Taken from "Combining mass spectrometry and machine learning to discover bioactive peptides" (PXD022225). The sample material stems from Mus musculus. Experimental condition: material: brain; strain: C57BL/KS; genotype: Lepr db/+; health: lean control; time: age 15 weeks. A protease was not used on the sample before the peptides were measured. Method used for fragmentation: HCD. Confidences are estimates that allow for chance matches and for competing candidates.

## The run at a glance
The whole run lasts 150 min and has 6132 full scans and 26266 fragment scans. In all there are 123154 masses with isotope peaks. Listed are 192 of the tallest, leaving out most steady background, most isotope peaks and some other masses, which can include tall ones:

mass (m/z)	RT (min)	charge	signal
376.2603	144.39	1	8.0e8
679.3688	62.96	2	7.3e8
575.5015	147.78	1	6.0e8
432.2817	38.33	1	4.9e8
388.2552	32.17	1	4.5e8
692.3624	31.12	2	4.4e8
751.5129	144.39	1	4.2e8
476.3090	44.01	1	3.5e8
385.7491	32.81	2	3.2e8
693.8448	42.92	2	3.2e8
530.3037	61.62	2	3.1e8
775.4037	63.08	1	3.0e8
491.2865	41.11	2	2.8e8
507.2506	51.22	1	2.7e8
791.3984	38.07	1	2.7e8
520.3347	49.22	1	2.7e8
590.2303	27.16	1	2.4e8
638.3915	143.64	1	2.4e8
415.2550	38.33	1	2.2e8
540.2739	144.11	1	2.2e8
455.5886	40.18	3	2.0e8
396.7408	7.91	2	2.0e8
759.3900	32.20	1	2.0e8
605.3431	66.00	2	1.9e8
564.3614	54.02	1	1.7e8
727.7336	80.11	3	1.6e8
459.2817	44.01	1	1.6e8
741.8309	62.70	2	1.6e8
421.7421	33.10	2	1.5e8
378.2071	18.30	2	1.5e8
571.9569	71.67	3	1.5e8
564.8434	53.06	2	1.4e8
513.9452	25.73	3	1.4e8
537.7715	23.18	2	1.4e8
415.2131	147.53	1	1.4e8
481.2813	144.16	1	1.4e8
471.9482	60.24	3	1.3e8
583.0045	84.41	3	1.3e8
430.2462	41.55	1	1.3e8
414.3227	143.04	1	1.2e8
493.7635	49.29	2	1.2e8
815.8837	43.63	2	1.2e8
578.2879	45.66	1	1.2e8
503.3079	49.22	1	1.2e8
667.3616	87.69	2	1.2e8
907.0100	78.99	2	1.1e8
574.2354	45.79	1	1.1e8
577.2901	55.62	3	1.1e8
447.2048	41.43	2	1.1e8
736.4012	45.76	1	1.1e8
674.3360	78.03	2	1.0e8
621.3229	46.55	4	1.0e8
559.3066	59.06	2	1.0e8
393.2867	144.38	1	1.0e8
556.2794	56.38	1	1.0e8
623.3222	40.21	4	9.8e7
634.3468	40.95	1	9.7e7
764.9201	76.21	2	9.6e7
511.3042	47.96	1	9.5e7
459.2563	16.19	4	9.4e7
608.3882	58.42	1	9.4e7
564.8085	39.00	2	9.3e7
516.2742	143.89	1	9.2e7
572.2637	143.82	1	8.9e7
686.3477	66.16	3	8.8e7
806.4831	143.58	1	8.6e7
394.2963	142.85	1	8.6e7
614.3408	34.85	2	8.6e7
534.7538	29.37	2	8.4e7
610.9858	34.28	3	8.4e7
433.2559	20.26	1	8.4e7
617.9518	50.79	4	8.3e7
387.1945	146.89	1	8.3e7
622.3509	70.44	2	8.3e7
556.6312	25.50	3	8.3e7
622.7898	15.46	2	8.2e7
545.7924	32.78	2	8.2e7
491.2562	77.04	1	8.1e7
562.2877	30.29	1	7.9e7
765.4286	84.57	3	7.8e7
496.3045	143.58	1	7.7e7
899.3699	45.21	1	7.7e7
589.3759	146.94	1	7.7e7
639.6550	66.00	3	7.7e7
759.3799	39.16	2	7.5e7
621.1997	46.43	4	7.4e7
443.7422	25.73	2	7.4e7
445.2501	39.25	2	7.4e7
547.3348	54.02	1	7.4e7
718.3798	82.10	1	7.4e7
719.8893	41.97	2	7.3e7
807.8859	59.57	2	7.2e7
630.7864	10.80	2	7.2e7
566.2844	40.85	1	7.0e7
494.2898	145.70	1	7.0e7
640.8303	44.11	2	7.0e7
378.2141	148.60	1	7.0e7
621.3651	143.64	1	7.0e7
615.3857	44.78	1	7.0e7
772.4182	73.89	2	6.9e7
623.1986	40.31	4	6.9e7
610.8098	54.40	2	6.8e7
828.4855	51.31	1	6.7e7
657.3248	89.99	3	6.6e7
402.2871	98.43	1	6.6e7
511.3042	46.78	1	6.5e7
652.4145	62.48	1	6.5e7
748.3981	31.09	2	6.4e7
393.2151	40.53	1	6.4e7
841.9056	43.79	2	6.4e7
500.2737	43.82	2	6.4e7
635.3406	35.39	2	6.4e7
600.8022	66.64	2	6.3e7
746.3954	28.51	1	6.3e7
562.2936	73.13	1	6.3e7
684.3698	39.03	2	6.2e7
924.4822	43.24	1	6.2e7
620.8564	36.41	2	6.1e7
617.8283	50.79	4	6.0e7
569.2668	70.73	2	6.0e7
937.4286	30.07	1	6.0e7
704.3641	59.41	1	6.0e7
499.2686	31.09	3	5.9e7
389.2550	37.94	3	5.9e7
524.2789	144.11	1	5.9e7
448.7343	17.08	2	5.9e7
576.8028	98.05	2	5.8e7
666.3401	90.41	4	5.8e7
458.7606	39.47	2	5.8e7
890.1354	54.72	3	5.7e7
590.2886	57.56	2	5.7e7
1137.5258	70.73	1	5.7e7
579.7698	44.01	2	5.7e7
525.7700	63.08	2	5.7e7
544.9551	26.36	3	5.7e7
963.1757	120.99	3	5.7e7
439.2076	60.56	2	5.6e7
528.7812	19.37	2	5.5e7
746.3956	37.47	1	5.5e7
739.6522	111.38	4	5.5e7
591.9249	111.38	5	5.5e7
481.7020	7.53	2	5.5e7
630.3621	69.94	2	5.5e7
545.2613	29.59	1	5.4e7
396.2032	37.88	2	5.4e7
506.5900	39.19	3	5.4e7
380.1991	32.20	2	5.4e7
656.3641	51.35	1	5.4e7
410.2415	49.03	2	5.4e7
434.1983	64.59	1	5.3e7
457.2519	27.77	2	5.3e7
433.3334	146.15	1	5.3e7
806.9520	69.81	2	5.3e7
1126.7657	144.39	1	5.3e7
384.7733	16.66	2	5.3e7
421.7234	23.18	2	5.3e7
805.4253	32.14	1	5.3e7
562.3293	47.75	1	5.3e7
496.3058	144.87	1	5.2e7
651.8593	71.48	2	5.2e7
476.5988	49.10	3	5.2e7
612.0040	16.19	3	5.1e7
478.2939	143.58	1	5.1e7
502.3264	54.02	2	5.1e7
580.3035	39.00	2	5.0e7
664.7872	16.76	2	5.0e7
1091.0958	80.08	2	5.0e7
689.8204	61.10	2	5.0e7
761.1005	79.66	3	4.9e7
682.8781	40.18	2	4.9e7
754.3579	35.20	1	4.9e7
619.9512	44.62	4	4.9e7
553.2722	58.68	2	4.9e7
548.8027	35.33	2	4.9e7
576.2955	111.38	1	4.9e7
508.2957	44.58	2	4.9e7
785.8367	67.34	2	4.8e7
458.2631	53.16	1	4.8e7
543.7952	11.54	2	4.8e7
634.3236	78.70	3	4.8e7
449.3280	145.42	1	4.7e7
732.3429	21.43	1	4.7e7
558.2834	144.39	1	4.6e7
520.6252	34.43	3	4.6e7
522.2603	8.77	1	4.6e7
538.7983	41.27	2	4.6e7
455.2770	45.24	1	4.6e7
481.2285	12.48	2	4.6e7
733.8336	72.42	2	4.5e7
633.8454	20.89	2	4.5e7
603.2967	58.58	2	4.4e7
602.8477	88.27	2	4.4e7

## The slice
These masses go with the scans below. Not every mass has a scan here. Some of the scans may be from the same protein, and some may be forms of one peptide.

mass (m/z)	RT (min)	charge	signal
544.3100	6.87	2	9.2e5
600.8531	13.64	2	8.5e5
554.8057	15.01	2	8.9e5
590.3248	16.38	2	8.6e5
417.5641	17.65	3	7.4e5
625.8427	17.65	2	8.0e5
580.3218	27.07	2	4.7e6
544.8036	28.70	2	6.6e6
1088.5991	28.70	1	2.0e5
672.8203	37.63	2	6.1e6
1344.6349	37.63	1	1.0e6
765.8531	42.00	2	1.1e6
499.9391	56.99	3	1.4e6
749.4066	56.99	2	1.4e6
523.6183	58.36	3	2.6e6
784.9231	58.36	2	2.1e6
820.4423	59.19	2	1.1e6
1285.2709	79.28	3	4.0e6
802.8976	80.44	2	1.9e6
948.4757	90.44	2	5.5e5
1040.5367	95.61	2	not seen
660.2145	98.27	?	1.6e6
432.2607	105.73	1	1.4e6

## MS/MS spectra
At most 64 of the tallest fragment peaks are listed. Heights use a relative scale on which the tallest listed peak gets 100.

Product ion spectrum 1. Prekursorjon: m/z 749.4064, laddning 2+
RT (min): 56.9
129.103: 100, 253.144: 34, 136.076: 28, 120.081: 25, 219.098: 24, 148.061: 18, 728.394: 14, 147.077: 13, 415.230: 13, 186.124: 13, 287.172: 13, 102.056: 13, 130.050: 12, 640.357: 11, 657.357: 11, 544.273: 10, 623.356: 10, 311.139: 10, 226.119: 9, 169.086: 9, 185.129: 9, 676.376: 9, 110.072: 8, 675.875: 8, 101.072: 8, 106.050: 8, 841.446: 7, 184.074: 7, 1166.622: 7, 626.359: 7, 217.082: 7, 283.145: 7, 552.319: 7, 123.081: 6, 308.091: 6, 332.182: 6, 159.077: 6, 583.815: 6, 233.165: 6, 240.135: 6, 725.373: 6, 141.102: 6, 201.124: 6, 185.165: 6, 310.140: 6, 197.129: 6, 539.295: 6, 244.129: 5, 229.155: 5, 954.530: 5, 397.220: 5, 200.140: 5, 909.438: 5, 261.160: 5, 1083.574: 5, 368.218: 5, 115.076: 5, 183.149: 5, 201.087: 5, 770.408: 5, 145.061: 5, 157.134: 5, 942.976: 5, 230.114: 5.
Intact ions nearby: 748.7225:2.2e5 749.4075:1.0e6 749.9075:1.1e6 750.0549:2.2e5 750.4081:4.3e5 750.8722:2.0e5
Call: TGKQELAKYFLAE (confidence 0.99)
From: Somatostatin (Sst, P60041)
Matched peaks:
| m/z | ion |
|---|---|
| 101.072 | imm. Q |
| 102.056 | imm. E |
| 120.081 | imm. F |
| 130.050 | y1-H2O |
| 136.076 | imm. Y |
| 148.061 | y1 |
| 159.077 | b2 |
| 201.087 | y2-H2O |
| 219.098 | y2 |
| 287.172 | b3 |
| 332.182 | y3 |
| 397.220 | b4-H2O |
| 415.230 | b4 |
| 544.273 | b5 |
| 552.319 | int. KYFL |
| 583.815 | b10^2 |
| 640.357 | b11^2 |
| 657.357 | b6 |
| 675.875 | b12^2 |
| 676.376 | b12^2+i |
| 728.394 | b7 |
| 770.408 | y6 |
| 841.446 | y7 |
| 954.530 | y8 |
| 1083.574 | y9 |
| 1166.622 | b10 |

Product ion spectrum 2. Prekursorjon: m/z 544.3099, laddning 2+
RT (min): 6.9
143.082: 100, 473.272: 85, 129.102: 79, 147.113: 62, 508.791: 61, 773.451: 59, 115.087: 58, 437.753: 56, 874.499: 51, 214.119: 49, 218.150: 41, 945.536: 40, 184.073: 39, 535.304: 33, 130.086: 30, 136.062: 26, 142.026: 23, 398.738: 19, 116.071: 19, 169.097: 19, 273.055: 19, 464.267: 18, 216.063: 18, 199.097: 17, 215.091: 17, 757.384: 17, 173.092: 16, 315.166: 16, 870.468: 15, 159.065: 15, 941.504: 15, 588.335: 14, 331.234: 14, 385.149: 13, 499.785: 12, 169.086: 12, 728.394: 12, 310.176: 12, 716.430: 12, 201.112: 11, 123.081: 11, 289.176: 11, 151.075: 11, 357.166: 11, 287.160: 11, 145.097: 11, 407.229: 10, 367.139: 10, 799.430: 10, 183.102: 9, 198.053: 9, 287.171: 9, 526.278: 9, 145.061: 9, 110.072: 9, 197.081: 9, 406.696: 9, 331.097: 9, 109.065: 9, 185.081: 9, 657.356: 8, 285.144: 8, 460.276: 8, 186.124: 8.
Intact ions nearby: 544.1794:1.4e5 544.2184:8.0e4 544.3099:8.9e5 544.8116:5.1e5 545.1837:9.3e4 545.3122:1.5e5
Call: AAATGKQELAK (confidence 0.99)
From: Somatostatin (Sst, P60041)
Matched peaks:
| m/z | ion |
|---|---|
| 115.087 | a2 |
| 129.102 | y1-H2O |
| 130.086 | y1-NH3 |
| 143.082 | b2 |
| 145.097 | int. AT-CO |
| 147.113 | y1 |
| 173.092 | int. AT |
| 186.124 | a3 |
| 214.119 | b3 |
| 218.150 | y2 |
| 287.171 | a4 |
| 315.166 | b4 |
| 331.234 | y3 |
| 437.753 | y8^2 |
| 460.276 | y4 |
| 464.267 | y9-H2O^2 |
| 473.272 | y9^2 |
| 499.785 | y10-H2O^2 |
| 508.791 | y10^2 |
| 535.304 | precursor-H2O^2 |
| 588.335 | y5 |
| 716.430 | y6 |
| 757.384 | b8 |
| 773.451 | y7 |
| 870.468 | b9 |
| 874.499 | y8 |
| 941.504 | b10 |
| 945.536 | y9 |

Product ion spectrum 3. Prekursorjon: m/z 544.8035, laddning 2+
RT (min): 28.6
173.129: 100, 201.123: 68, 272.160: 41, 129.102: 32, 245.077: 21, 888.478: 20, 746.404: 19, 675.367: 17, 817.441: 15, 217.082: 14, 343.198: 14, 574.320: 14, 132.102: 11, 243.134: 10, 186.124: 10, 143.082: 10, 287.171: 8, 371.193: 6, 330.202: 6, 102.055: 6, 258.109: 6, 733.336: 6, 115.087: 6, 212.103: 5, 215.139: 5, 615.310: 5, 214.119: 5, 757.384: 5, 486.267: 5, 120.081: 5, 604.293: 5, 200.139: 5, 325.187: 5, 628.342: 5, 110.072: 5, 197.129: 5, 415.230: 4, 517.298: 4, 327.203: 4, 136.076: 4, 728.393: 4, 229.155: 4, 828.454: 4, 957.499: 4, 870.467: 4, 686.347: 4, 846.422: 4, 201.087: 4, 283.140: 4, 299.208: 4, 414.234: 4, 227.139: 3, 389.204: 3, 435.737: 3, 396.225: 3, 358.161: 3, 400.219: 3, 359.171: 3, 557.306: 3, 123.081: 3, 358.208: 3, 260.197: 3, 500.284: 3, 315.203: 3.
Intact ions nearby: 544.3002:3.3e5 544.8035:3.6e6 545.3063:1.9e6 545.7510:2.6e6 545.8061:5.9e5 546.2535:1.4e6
Call: SLAAATGKQEL (confidence 0.99)
From: Somatostatin (Sst, P60041)
Matched peaks:
| m/z | ion |
|---|---|
| 102.055 | imm. E |
| 115.087 | int. AA-CO |
| 132.102 | y1 |
| 143.082 | int. AA |
| 173.129 | a2 |
| 186.124 | int. GK |
| 201.123 | b2 |
| 214.119 | int. AAA |
| 243.134 | y2-H2O |
| 258.109 | int. QE |
| 272.160 | b3 |
| 287.171 | int. TGK |
| 315.203 | a4 |
| 325.187 | b4-H2O |
| 327.203 | int. LAAA |
| 343.198 | b4 |
| 358.208 | int. ATGK |
| 371.193 | y3-H2O |
| 389.204 | y3 |
| 396.225 | b5-H2O |
| 400.219 | y8-H2O^2 |
| 414.234 | b5 |
| 415.230 | int. TGKQ |
| 435.737 | y9-H2O^2 |
| 517.298 | y4 |
| 574.320 | y5 |
| 675.367 | y6 |
| 728.393 | y7-H2O |
| 746.404 | y7 |
| 817.441 | y8 |
| 828.454 | b9 |
| 870.467 | y9-H2O |
| 888.478 | y9 |
| 957.499 | b10 |

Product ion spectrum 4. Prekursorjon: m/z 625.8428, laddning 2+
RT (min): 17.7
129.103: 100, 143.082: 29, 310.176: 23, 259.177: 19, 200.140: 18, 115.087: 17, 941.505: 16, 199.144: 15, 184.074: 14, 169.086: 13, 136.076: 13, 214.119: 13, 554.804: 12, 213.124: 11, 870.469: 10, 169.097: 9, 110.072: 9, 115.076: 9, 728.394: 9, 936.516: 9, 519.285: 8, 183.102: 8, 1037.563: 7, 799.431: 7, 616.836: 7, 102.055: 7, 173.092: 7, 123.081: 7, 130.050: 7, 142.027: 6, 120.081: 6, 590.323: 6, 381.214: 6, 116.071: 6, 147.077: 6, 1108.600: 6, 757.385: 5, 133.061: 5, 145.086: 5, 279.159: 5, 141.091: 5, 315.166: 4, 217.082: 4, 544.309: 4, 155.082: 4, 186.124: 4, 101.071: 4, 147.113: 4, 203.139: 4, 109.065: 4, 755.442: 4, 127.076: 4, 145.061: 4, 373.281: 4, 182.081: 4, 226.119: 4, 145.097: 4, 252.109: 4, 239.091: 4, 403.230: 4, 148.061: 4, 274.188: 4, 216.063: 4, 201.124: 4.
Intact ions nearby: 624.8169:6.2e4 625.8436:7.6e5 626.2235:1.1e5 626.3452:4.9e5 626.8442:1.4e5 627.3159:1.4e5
Compared with scan 2, this peptide measures about 163.07 Da heavier. Shared peaks include scan 2's b2, b3, b4, b8, b9 and b10. Shifted by that mass, divided by the ion's charge: that scan's y1 to 310.176 (y2 here), y2 to 381.214 (y3 here), y7 to 936.516 (y8 here), y8 to 1037.563 (y9 here), y8^2 to 519.285 (y9^2 here).
Call: AAATGKQELAKY (confidence 0.99)
From: Somatostatin (Sst, P60041)
Matched peaks:
| m/z | ion |
|---|---|
| 101.071 | imm. Q |
| 102.055 | imm. E |
| 115.087 | a2 |
| 136.076 | imm. Y |
| 143.082 | b2 |
| 182.081 | y1 |
| 186.124 | a3 |
| 214.119 | b3 |
| 310.176 | y2 |
| 315.166 | b4 |
| 381.214 | y3 |
| 519.285 | y9^2 |
| 554.804 | y10^2 |
| 590.323 | y11^2 |
| 616.836 | precursor-H2O^2 |
| 757.385 | b8 |
| 870.469 | b9 |
| 936.516 | y8 |
| 941.505 | b10 |
| 1037.563 | y9 |
| 1108.600 | y10 |

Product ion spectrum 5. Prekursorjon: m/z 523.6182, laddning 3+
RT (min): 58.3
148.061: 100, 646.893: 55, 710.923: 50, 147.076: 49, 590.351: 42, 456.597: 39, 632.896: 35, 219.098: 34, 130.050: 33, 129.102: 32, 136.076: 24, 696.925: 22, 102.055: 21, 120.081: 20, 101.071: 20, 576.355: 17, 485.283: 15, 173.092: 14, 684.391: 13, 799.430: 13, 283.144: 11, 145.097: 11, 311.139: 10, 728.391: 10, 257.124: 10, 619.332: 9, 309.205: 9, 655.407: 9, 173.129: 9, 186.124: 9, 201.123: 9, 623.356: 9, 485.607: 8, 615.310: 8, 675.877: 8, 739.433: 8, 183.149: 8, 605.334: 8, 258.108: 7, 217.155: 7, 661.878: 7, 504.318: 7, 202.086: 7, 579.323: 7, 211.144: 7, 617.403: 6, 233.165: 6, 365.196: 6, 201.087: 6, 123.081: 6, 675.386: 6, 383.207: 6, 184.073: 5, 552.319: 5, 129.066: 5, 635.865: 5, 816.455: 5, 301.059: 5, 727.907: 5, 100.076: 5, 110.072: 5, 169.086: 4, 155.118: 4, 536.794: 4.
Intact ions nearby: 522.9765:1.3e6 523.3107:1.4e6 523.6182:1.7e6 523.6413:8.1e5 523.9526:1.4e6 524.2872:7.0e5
Compared with scan 1, this peptide measures about 71.03 Da heavier. The peaks in common include that scan's y1 and y2. Shifted by that mass, divided by the ion's charge: scan 1's b5 to 615.310 (b6 here), b6 to 728.391 (b7 here), b7 to 799.430 (b8 here), b10^2 to 619.332 (b11^2 here), b11^2 to 675.877 (b12^2 here).
Call: ATGKQELAKYFLAE (confidence 0.99)
From: Somatostatin (Sst, P60041)
Matched peaks:
| m/z | ion |
|---|---|
| 101.071 | imm. Q |
| 102.055 | imm. E |
| 120.081 | imm. F |
| 130.050 | y1-H2O |
| 136.076 | imm. Y |
| 145.097 | a2 |
| 148.061 | y1 |
| 173.092 | b2 |
| 201.087 | y2-H2O |
| 219.098 | y2 |
| 536.794 | b10-H2O^2 |
| 552.319 | int. KYFL |
| 615.310 | b6 |
| 619.332 | b11^2 |
| 675.877 | b12^2 |
| 728.391 | b7 |
| 799.430 | b8 |

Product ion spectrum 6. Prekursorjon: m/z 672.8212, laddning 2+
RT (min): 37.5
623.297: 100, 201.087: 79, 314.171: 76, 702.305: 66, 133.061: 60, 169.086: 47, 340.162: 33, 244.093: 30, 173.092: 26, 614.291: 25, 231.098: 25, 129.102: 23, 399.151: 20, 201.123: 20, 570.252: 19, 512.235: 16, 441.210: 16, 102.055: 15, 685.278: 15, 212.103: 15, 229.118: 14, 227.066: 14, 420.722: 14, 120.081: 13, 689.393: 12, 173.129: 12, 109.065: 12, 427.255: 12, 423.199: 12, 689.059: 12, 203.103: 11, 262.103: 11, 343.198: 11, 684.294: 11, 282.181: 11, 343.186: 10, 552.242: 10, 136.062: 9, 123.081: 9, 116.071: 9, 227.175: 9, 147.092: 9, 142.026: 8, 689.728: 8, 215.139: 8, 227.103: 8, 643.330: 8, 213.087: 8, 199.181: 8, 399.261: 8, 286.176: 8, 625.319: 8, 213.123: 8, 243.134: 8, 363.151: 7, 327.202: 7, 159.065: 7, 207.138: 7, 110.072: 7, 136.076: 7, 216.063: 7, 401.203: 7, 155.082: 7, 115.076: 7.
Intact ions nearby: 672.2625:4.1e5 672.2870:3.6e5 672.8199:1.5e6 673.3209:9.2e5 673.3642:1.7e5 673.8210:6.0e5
Call: AELLSEPNQTEN (confidence 0.99)
From: Somatostatin (Sst, P60041)
Matched peaks:
| m/z | ion |
|---|---|
| 102.055 | imm. E |
| 133.061 | y1 |
| 173.092 | a2 |
| 201.087 | b2 |
| 244.093 | y2-H2O |
| 262.103 | y2 |
| 286.176 | a3 |
| 314.171 | b3 |
| 340.162 | int. PNQ |
| 363.151 | y3 |
| 399.261 | a4 |
| 427.255 | b4 |
| 441.210 | int. PNQT |
| 570.252 | int. PNQTE |
| 625.319 | b6-H2O |
| 643.330 | b6 |
| 684.294 | y6-H2O |
| 685.278 | y6-NH3 |
| 702.305 | y6 |

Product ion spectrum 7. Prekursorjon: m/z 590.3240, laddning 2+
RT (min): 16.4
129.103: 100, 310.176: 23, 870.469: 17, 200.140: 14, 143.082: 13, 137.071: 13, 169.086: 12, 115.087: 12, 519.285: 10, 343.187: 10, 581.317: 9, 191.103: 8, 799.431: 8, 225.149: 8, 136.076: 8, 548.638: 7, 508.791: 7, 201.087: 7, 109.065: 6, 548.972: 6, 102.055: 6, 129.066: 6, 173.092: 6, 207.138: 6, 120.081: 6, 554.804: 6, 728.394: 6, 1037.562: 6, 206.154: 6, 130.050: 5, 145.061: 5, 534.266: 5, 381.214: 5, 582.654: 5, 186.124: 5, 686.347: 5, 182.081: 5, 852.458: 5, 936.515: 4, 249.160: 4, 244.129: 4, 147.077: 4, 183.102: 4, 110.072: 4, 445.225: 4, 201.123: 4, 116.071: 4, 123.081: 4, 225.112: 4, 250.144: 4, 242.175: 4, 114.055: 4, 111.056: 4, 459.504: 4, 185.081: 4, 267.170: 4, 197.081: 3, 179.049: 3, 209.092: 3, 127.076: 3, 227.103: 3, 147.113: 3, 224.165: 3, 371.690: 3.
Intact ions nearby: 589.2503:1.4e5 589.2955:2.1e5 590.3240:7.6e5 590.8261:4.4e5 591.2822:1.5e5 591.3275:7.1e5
Compared with scan 4, the neutral mass is about 71.04 Da lighter. The peaks in common include that scan's b2, y1, y2, y3, y8, y9, y9^2 and y10^2. Moved by the same mass: that scan's b4 to 244.129 (b3 here), b8 to 686.347 (b7 here), b9 to 799.431 (b8 here), b10 to 870.469 (b9 here).
Call: AATGKQELAKY (confidence 0.99)
From: Somatostatin (Sst, P60041)
Matched peaks:
| m/z | ion |
|---|---|
| 102.055 | imm. E |
| 115.087 | a2 |
| 136.076 | imm. Y |
| 143.082 | b2 |
| 182.081 | y1 |
| 244.129 | b3 |
| 310.176 | y2 |
| 381.214 | y3 |
| 519.285 | y9^2 |
| 554.804 | y10^2 |
| 581.317 | precursor-H2O^2 |
| 686.347 | b7 |
| 799.431 | b8 |
| 852.458 | b9-H2O |
| 870.469 | b9 |
| 936.515 | y8 |
| 1037.562 | y9 |

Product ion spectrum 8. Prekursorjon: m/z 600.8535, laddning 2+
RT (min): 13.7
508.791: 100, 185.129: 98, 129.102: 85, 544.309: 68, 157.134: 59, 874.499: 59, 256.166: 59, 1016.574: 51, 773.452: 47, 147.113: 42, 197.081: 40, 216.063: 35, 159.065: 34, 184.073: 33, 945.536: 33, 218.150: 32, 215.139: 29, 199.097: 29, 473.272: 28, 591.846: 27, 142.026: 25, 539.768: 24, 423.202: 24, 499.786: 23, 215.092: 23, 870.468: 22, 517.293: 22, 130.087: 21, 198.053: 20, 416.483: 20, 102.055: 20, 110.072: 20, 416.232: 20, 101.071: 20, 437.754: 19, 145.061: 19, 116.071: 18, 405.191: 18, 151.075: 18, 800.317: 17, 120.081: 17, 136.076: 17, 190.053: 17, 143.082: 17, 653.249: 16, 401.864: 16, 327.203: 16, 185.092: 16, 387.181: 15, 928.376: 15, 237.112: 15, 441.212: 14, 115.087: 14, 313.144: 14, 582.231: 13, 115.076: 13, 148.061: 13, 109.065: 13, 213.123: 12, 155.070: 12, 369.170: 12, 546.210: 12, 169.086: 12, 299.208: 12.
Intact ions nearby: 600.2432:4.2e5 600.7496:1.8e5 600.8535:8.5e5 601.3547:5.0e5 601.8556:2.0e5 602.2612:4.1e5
Against scan 2, the neutral mass is about 113.09 Da heavier. Shared peaks include scan 2's y1, y2, y7, y8, y8^2, y9, y9^2 and y10^2. Moved by the same mass: that scan's b2 to 256.166 (b3 here), b3 to 327.203 (b4 here), b8 to 870.468 (b9 here).
Call: LAAATGKQELAK (confidence 0.99)
From: Somatostatin (Sst, P60041)
Matched peaks:
| m/z | ion |
|---|---|
| 101.071 | imm. Q |
| 102.055 | imm. E |
| 115.087 | int. AA-CO |
| 129.102 | y1-H2O |
| 130.087 | y1-NH3 |
| 143.082 | int. AA |
| 147.113 | y1 |
| 157.134 | a2 |
| 185.129 | b2 |
| 218.150 | y2 |
| 256.166 | b3 |
| 299.208 | a4 |
| 327.203 | b4 |
| 437.754 | y8^2 |
| 473.272 | y9^2 |
| 499.786 | y10-H2O^2 |
| 508.791 | y10^2 |
| 544.309 | y11^2 |
| 591.846 | precursor-H2O^2 |
| 773.452 | y7 |
| 870.468 | b9 |
| 874.499 | y8 |
| 945.536 | y9 |
| 1016.574 | y10 |

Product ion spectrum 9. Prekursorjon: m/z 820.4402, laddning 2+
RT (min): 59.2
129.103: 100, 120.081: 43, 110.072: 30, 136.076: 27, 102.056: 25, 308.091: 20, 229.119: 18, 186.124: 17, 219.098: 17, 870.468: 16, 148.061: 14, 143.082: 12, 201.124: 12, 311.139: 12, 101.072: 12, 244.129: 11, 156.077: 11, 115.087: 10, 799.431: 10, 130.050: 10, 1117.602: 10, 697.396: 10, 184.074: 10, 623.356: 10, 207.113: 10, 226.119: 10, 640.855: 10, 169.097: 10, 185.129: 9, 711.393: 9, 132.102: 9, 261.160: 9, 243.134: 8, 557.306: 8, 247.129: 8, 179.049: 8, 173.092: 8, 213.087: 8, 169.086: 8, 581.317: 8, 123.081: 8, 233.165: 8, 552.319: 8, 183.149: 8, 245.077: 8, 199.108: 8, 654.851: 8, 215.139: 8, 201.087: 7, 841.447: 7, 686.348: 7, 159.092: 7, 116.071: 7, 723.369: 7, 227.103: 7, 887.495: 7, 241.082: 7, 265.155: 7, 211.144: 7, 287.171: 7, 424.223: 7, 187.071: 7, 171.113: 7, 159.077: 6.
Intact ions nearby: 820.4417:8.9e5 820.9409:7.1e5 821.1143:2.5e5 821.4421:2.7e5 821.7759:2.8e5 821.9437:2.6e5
Compared with scan 5, this peptide measures about 71.03 Da heavier. Shared peaks include that scan's y1 and y2. Moved by the same mass, divided by the ion's charge: that scan's b2 to 244.129 (b3 here), b6 to 686.348 (b7 here), b7 to 799.431 (b8 here), b8 to 870.468 (b9 here), b11^2 to 654.851 (b12^2 here).
Call: AATGKQELAKYFLAE (confidence 0.99)
From: Somatostatin (Sst, P60041)
Matched peaks:
| m/z | ion |
|---|---|
| 101.072 | imm. Q |
| 102.056 | imm. E |
| 115.087 | a2 |
| 120.081 | imm. F |
| 130.050 | y1-H2O |
| 136.076 | imm. Y |
| 143.082 | b2 |
| 148.061 | y1 |
| 201.087 | y2-H2O |
| 219.098 | y2 |
| 226.119 | b3-H2O |
| 244.129 | b3 |
| 287.171 | int. TGK |
| 424.223 | int. YFL |
| 552.319 | int. KYFL |
| 557.306 | b6 |
| 581.317 | b11^2 |
| 654.851 | b12^2 |
| 686.348 | b7 |
| 711.393 | b13^2 |
| 799.431 | b8 |
| 841.447 | y7 |
| 870.468 | b9 |

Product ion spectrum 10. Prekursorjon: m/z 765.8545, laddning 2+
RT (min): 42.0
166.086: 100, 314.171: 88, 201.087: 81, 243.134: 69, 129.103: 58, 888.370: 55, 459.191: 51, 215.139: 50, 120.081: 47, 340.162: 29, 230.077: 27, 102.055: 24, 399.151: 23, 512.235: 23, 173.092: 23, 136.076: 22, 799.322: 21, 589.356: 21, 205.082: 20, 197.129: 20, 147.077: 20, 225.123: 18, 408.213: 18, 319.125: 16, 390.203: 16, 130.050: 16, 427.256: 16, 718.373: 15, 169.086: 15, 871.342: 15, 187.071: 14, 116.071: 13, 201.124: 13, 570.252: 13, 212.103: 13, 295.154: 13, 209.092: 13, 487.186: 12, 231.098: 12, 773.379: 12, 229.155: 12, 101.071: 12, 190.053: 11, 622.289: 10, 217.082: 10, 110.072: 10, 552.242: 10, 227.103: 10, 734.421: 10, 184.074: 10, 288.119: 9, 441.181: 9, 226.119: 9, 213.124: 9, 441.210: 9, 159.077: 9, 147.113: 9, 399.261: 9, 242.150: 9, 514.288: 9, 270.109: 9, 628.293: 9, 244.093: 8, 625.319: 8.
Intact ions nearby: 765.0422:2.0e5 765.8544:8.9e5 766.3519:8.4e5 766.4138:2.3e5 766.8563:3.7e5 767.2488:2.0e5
Relative to scan 6, the neutral mass is about 186.07 Da heavier. The peaks in common include that scan's b2, b3 and b4. Shifted by that mass: scan 6's y1 to 319.125 (y3 here), y6 to 888.370 (y8 here).
Call: AELLSEPNQTENDA (confidence 0.99)
From: Somatostatin (Sst, P60041)
Matched peaks:
| m/z | ion |
|---|---|
| 101.071 | imm. Q |
| 102.055 | imm. E |
| 173.092 | a2 |
| 187.071 | y2-H2O |
| 201.087 | b2 |
| 205.082 | y2 |
| 314.171 | b3 |
| 319.125 | y3 |
| 340.162 | int. PNQ |
| 399.261 | a4 |
| 427.256 | b4 |
| 441.210 | int. PNQT |
| 514.288 | b5 |
| 570.252 | int. PNQTE |
| 625.319 | b6-H2O |
| 871.342 | y8-NH3 |
| 888.370 | y8 |

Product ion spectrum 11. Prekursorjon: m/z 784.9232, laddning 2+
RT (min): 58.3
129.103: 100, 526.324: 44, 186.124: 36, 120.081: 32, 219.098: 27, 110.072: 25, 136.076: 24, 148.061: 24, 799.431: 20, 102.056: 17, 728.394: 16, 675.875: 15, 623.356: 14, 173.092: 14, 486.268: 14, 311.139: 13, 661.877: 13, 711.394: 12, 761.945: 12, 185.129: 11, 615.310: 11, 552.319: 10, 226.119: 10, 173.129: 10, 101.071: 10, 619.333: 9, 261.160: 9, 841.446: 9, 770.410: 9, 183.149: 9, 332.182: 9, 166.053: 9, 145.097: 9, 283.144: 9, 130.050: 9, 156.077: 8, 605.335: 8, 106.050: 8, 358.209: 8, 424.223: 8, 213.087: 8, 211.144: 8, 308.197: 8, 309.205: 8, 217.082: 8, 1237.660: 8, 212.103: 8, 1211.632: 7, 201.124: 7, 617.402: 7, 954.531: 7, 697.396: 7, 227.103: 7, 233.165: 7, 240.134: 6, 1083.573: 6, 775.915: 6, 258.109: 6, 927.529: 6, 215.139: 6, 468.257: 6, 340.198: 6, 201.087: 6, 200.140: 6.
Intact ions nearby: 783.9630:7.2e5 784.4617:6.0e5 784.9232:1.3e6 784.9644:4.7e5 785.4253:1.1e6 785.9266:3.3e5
The same neutral mass as scan 5, at another charge and at about the same time. Shared peaks include that scan's b2, b6, b7, b8, b11^2, b12^2, y1 and y2.
Call: ATGKQELAKYFLAE (confidence 0.99)
From: Somatostatin (Sst, P60041)
Matched peaks:
| m/z | ion |
|---|---|
| 101.071 | imm. Q |
| 102.056 | imm. E |
| 120.081 | imm. F |
| 130.050 | y1-H2O |
| 136.076 | imm. Y |
| 145.097 | a2 |
| 148.061 | y1 |
| 173.092 | b2 |
| 185.129 | int. LA |
| 186.124 | int. GK |
| 200.140 | int. AK |
| 201.087 | y2-H2O |
| 212.103 | b3-H2O |
| 219.098 | y2 |
| 233.165 | int. FL-CO |
| 258.109 | int. QE |
| 261.160 | int. FL |
| 283.144 | int. YF-CO |
| 311.139 | int. YF |
| 332.182 | y3 |
| 340.198 | b4-H2O |
| 358.209 | b4 |
| 424.223 | int. YFL |
| 468.257 | b5-H2O |
| 486.268 | b5 |
| 552.319 | int. KYFL |
| 615.310 | b6 |
| 619.333 | b11^2 |
| 675.875 | b12^2 |
| 711.394 | b13^2 |
| 728.394 | b7 |
| 770.410 | y6 |
| 775.915 | precursor-H2O^2 |
| 799.431 | b8 |
| 841.446 | y7 |
| 927.529 | b9 |
| 954.531 | y8 |
| 1083.573 | y9 |
| 1211.632 | y10 |
| 1237.660 | b11 |

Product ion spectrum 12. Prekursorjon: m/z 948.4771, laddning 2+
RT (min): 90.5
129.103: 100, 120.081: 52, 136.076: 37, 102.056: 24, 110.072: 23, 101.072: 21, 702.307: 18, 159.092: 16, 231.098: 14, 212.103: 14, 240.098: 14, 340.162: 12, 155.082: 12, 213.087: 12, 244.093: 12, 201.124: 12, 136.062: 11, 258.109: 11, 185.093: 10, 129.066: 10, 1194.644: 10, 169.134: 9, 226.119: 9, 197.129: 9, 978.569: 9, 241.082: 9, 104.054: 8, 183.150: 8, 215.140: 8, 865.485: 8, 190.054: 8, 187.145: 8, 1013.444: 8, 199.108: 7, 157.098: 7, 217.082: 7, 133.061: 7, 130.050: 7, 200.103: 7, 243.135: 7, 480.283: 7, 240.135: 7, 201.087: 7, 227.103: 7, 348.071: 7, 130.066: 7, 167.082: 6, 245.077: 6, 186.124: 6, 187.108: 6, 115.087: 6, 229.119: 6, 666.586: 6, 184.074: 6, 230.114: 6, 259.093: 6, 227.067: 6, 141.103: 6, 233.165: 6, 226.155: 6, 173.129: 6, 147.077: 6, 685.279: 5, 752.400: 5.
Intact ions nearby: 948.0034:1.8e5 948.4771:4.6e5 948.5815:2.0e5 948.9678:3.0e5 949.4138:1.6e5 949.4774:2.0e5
Against scan 6, the neutral mass is about 551.31 Da heavier. The peaks in common include scan 6's y1 and y6. Moved by the same mass: scan 6's b2 to 752.400 (b6 here), b3 to 865.485 (b7 here), b4 to 978.569 (b8 here), b6 to 1194.644 (b10 here).
Call: KYFLAELLSEPNQTEN (confidence 0.90)
From: Somatostatin (Sst, P60041)
Matched peaks:
| m/z | ion |
|---|---|
| 101.072 | imm. Q |
| 102.056 | imm. E |
| 120.081 | imm. F |
| 133.061 | y1 |
| 136.076 | imm. Y |
| 244.093 | y2-H2O |
| 245.077 | y2-NH3 |
| 340.162 | int. PNQ |
| 685.279 | y6-NH3 |
| 702.307 | y6 |
| 752.400 | b6 |
| 865.485 | b7 |
| 978.569 | b8 |
| 1194.644 | b10 |

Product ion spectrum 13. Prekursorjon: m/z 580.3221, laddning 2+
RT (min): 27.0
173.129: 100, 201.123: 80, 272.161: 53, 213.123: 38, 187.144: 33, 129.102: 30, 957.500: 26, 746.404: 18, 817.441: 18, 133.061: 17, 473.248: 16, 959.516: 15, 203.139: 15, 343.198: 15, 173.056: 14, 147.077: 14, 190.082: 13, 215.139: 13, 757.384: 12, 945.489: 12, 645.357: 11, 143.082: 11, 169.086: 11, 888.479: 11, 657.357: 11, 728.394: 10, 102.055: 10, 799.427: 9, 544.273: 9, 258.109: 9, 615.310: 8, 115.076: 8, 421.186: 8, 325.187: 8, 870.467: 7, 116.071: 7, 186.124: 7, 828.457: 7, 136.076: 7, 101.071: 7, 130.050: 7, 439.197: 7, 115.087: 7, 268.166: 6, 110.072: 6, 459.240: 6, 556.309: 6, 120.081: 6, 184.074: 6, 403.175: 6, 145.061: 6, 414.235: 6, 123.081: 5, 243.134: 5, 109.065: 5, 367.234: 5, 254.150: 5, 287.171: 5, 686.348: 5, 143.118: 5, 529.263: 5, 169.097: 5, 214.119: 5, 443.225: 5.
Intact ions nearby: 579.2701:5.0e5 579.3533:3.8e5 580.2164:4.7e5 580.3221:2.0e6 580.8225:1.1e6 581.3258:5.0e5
Compared with scan 3, the neutral mass is about 71.04 Da heavier. Recurring here: that scan's b2, b3, b4, b5, b9 and b10. Shifted by that mass: that scan's y1 to 203.139 (y2 here), y5 to 645.357 (y6 here), y6 to 746.404 (y7 here), y7 to 817.441 (y8 here), y8 to 888.479 (y9 here).
Call: SLAAATGKQELA (confidence 0.99)
From: Somatostatin (Sst, P60041)
Matched peaks:
| m/z | ion |
|---|---|
| 101.071 | imm. Q |
| 102.055 | imm. E |
| 115.087 | int. AA-CO |
| 143.082 | int. AA |
| 173.129 | a2 |
| 186.124 | int. GK |
| 201.123 | b2 |
| 203.139 | y2 |
| 214.119 | int. AAA |
| 215.139 | int. EL-CO |
| 243.134 | int. EL |
| 254.150 | b3-H2O |
| 258.109 | int. QE |
| 272.161 | b3 |
| 287.171 | int. TGK |
| 325.187 | b4-H2O |
| 343.198 | b4 |
| 414.235 | b5 |
| 443.225 | int. GKQE |
| 645.357 | y6 |
| 728.394 | y7-H2O |
| 746.404 | y7 |
| 799.427 | y8-H2O |
| 817.441 | y8 |
| 828.457 | b9 |
| 870.467 | y9-H2O |
| 888.479 | y9 |
| 957.500 | b10 |
| 959.516 | y10 |

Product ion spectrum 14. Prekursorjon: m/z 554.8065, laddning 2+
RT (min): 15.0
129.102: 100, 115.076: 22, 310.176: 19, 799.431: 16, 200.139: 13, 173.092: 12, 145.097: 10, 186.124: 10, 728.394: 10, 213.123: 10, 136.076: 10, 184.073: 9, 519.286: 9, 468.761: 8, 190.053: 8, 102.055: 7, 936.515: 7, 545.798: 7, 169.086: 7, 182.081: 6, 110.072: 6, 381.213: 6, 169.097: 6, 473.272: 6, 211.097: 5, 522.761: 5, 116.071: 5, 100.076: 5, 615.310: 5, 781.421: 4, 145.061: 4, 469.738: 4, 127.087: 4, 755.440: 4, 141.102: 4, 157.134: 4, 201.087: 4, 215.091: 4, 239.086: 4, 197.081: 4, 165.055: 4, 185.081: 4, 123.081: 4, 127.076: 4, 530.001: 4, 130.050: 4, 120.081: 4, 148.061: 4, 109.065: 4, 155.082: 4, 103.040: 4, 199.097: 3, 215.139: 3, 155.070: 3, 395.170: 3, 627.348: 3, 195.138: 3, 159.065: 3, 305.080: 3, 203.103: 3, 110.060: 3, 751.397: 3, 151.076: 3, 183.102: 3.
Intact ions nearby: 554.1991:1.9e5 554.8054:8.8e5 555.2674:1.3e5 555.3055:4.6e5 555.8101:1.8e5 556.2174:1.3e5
Relative to scan 7, the neutral mass is about 71.03 Da lighter. The peaks in common include scan 7's y1, y2, y3, y8 and y9^2. Moved by the same mass: scan 7's b3 to 173.092 (b2 here), b7 to 615.310 (b6 here), b8 to 728.394 (b7 here), b9 to 799.431 (b8 here).
Call: ATGKQELAKY (confidence 0.99)
From: Somatostatin (Sst, P60041)
Matched peaks:
| m/z | ion |
|---|---|
| 102.055 | imm. E |
| 136.076 | imm. Y |
| 145.097 | a2 |
| 155.082 | b2-H2O |
| 173.092 | b2 |
| 182.081 | y1 |
| 310.176 | y2 |
| 381.213 | y3 |
| 468.761 | y8^2 |
| 519.286 | y9^2 |
| 545.798 | precursor-H2O^2 |
| 615.310 | b6 |
| 728.394 | b7 |
| 751.397 | y6 |
| 781.421 | b8-H2O |
| 799.431 | b8 |
| 936.515 | y8 |

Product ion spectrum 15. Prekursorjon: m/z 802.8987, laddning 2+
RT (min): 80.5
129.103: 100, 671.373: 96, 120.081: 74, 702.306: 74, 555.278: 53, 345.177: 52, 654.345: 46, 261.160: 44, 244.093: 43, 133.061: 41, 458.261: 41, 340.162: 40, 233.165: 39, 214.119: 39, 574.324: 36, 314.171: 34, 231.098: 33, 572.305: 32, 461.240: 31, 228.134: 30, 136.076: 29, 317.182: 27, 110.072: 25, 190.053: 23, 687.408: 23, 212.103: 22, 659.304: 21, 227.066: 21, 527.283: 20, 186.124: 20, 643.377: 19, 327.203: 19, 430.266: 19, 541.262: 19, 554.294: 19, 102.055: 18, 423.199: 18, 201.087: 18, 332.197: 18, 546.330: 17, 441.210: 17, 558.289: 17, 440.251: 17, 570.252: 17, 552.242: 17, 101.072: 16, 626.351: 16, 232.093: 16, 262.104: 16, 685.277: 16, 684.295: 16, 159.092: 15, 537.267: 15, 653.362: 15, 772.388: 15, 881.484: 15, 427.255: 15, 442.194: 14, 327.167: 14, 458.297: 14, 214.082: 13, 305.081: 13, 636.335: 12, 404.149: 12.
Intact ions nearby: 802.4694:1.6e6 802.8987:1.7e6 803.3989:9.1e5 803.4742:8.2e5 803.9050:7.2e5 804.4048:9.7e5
Against scan 6, this peptide measures about 260.15 Da heavier. The peaks in common include scan 6's y1, y2 and y6. Shifted by that mass: that scan's b2 to 461.240 (b4 here), b3 to 574.324 (b5 here), b4 to 687.408 (b6 here).
Call: FLAELLSEPNQTEN (confidence 0.99)
From: Somatostatin (Sst, P60041)
Matched peaks:
| m/z | ion |
|---|---|
| 101.072 | imm. Q |
| 102.055 | imm. E |
| 120.081 | imm. F |
| 133.061 | y1 |
| 233.165 | a2 |
| 244.093 | y2-H2O |
| 261.160 | b2 |
| 262.104 | y2 |
| 314.171 | int. LAE |
| 332.197 | b3 |
| 340.162 | int. PNQ |
| 427.255 | int. LAEL |
| 441.210 | int. PNQT |
| 461.240 | b4 |
| 546.330 | a5 |
| 570.252 | int. PNQTE |
| 574.324 | b5 |
| 684.295 | y6-H2O |
| 685.277 | y6-NH3 |
| 687.408 | b6 |
| 702.306 | y6 |

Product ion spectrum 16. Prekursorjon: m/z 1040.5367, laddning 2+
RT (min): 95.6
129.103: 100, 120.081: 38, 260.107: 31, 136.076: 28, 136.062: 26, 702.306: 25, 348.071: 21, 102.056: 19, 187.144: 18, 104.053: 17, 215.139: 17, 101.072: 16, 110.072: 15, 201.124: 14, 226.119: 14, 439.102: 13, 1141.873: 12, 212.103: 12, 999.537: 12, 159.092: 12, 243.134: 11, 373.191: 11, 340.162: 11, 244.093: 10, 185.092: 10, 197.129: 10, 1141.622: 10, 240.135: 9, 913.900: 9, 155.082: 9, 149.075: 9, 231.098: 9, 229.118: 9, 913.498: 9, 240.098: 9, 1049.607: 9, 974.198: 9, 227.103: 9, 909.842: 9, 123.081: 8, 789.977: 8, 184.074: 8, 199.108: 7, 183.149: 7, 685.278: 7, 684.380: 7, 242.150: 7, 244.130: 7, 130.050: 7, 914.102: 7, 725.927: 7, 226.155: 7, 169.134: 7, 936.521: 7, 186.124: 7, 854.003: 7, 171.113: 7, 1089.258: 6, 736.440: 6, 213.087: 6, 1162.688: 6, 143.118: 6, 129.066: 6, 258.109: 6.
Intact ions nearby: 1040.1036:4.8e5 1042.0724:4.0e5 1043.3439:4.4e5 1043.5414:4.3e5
Compared with scan 12, the neutral mass is about 184.12 Da heavier. Recurring here: that scan's y6. Shifted by that mass: that scan's b6 to 936.521 (b8 here), b7 to 1049.607 (b9 here), b8 to 1162.688 (b10 here).
Call: LAKYFLAELLSEPNQTEN (confidence 0.90)
From: Somatostatin (Sst, P60041)
Matched peaks:
| m/z | ion |
|---|---|
| 101.072 | imm. Q |
| 102.056 | imm. E |
| 120.081 | imm. F |
| 136.076 | imm. Y |
| 244.093 | y2-H2O |
| 685.278 | y6-NH3 |
| 702.306 | y6 |
| 736.440 | b6 |
| 936.521 | b8 |
| 1049.607 | b9 |
| 1162.688 | b10 |

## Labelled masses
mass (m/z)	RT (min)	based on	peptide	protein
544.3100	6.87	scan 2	AAATGKQELAK	Sst
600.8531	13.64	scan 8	LAAATGKQELAK	Sst
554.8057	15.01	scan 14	ATGKQELAKY	Sst
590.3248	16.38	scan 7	AATGKQELAKY	Sst
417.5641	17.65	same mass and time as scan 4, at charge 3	AAATGKQELAKY	Sst
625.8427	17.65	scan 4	AAATGKQELAKY	Sst
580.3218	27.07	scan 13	SLAAATGKQELA	Sst
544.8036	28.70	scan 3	SLAAATGKQEL	Sst
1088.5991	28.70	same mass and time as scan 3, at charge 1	SLAAATGKQEL	Sst
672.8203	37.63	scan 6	AELLSEPNQTEN	Sst
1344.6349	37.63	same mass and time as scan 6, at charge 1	AELLSEPNQTEN	Sst
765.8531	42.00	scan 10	AELLSEPNQTENDA	Sst
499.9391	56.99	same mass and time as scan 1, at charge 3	TGKQELAKYFLAE	Sst
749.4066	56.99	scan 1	TGKQELAKYFLAE	Sst
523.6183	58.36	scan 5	ATGKQELAKYFLAE	Sst
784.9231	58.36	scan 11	ATGKQELAKYFLAE	Sst
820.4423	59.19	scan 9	AATGKQELAKYFLAE	Sst
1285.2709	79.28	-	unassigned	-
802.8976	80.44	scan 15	FLAELLSEPNQTEN	Sst
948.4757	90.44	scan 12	KYFLAELLSEPNQTEN	Sst
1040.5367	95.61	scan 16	LAKYFLAELLSEPNQTEN	Sst
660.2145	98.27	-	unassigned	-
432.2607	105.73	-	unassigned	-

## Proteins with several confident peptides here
- Scans 1, 2, 3, 4, 5, 6, 7, 8, 9, 10, 11, 12, 13, 14, 15 and 16: 15 peptides of Somatostatin (Sst, P60041). These scans cover residues 38-67 of its 116 residues.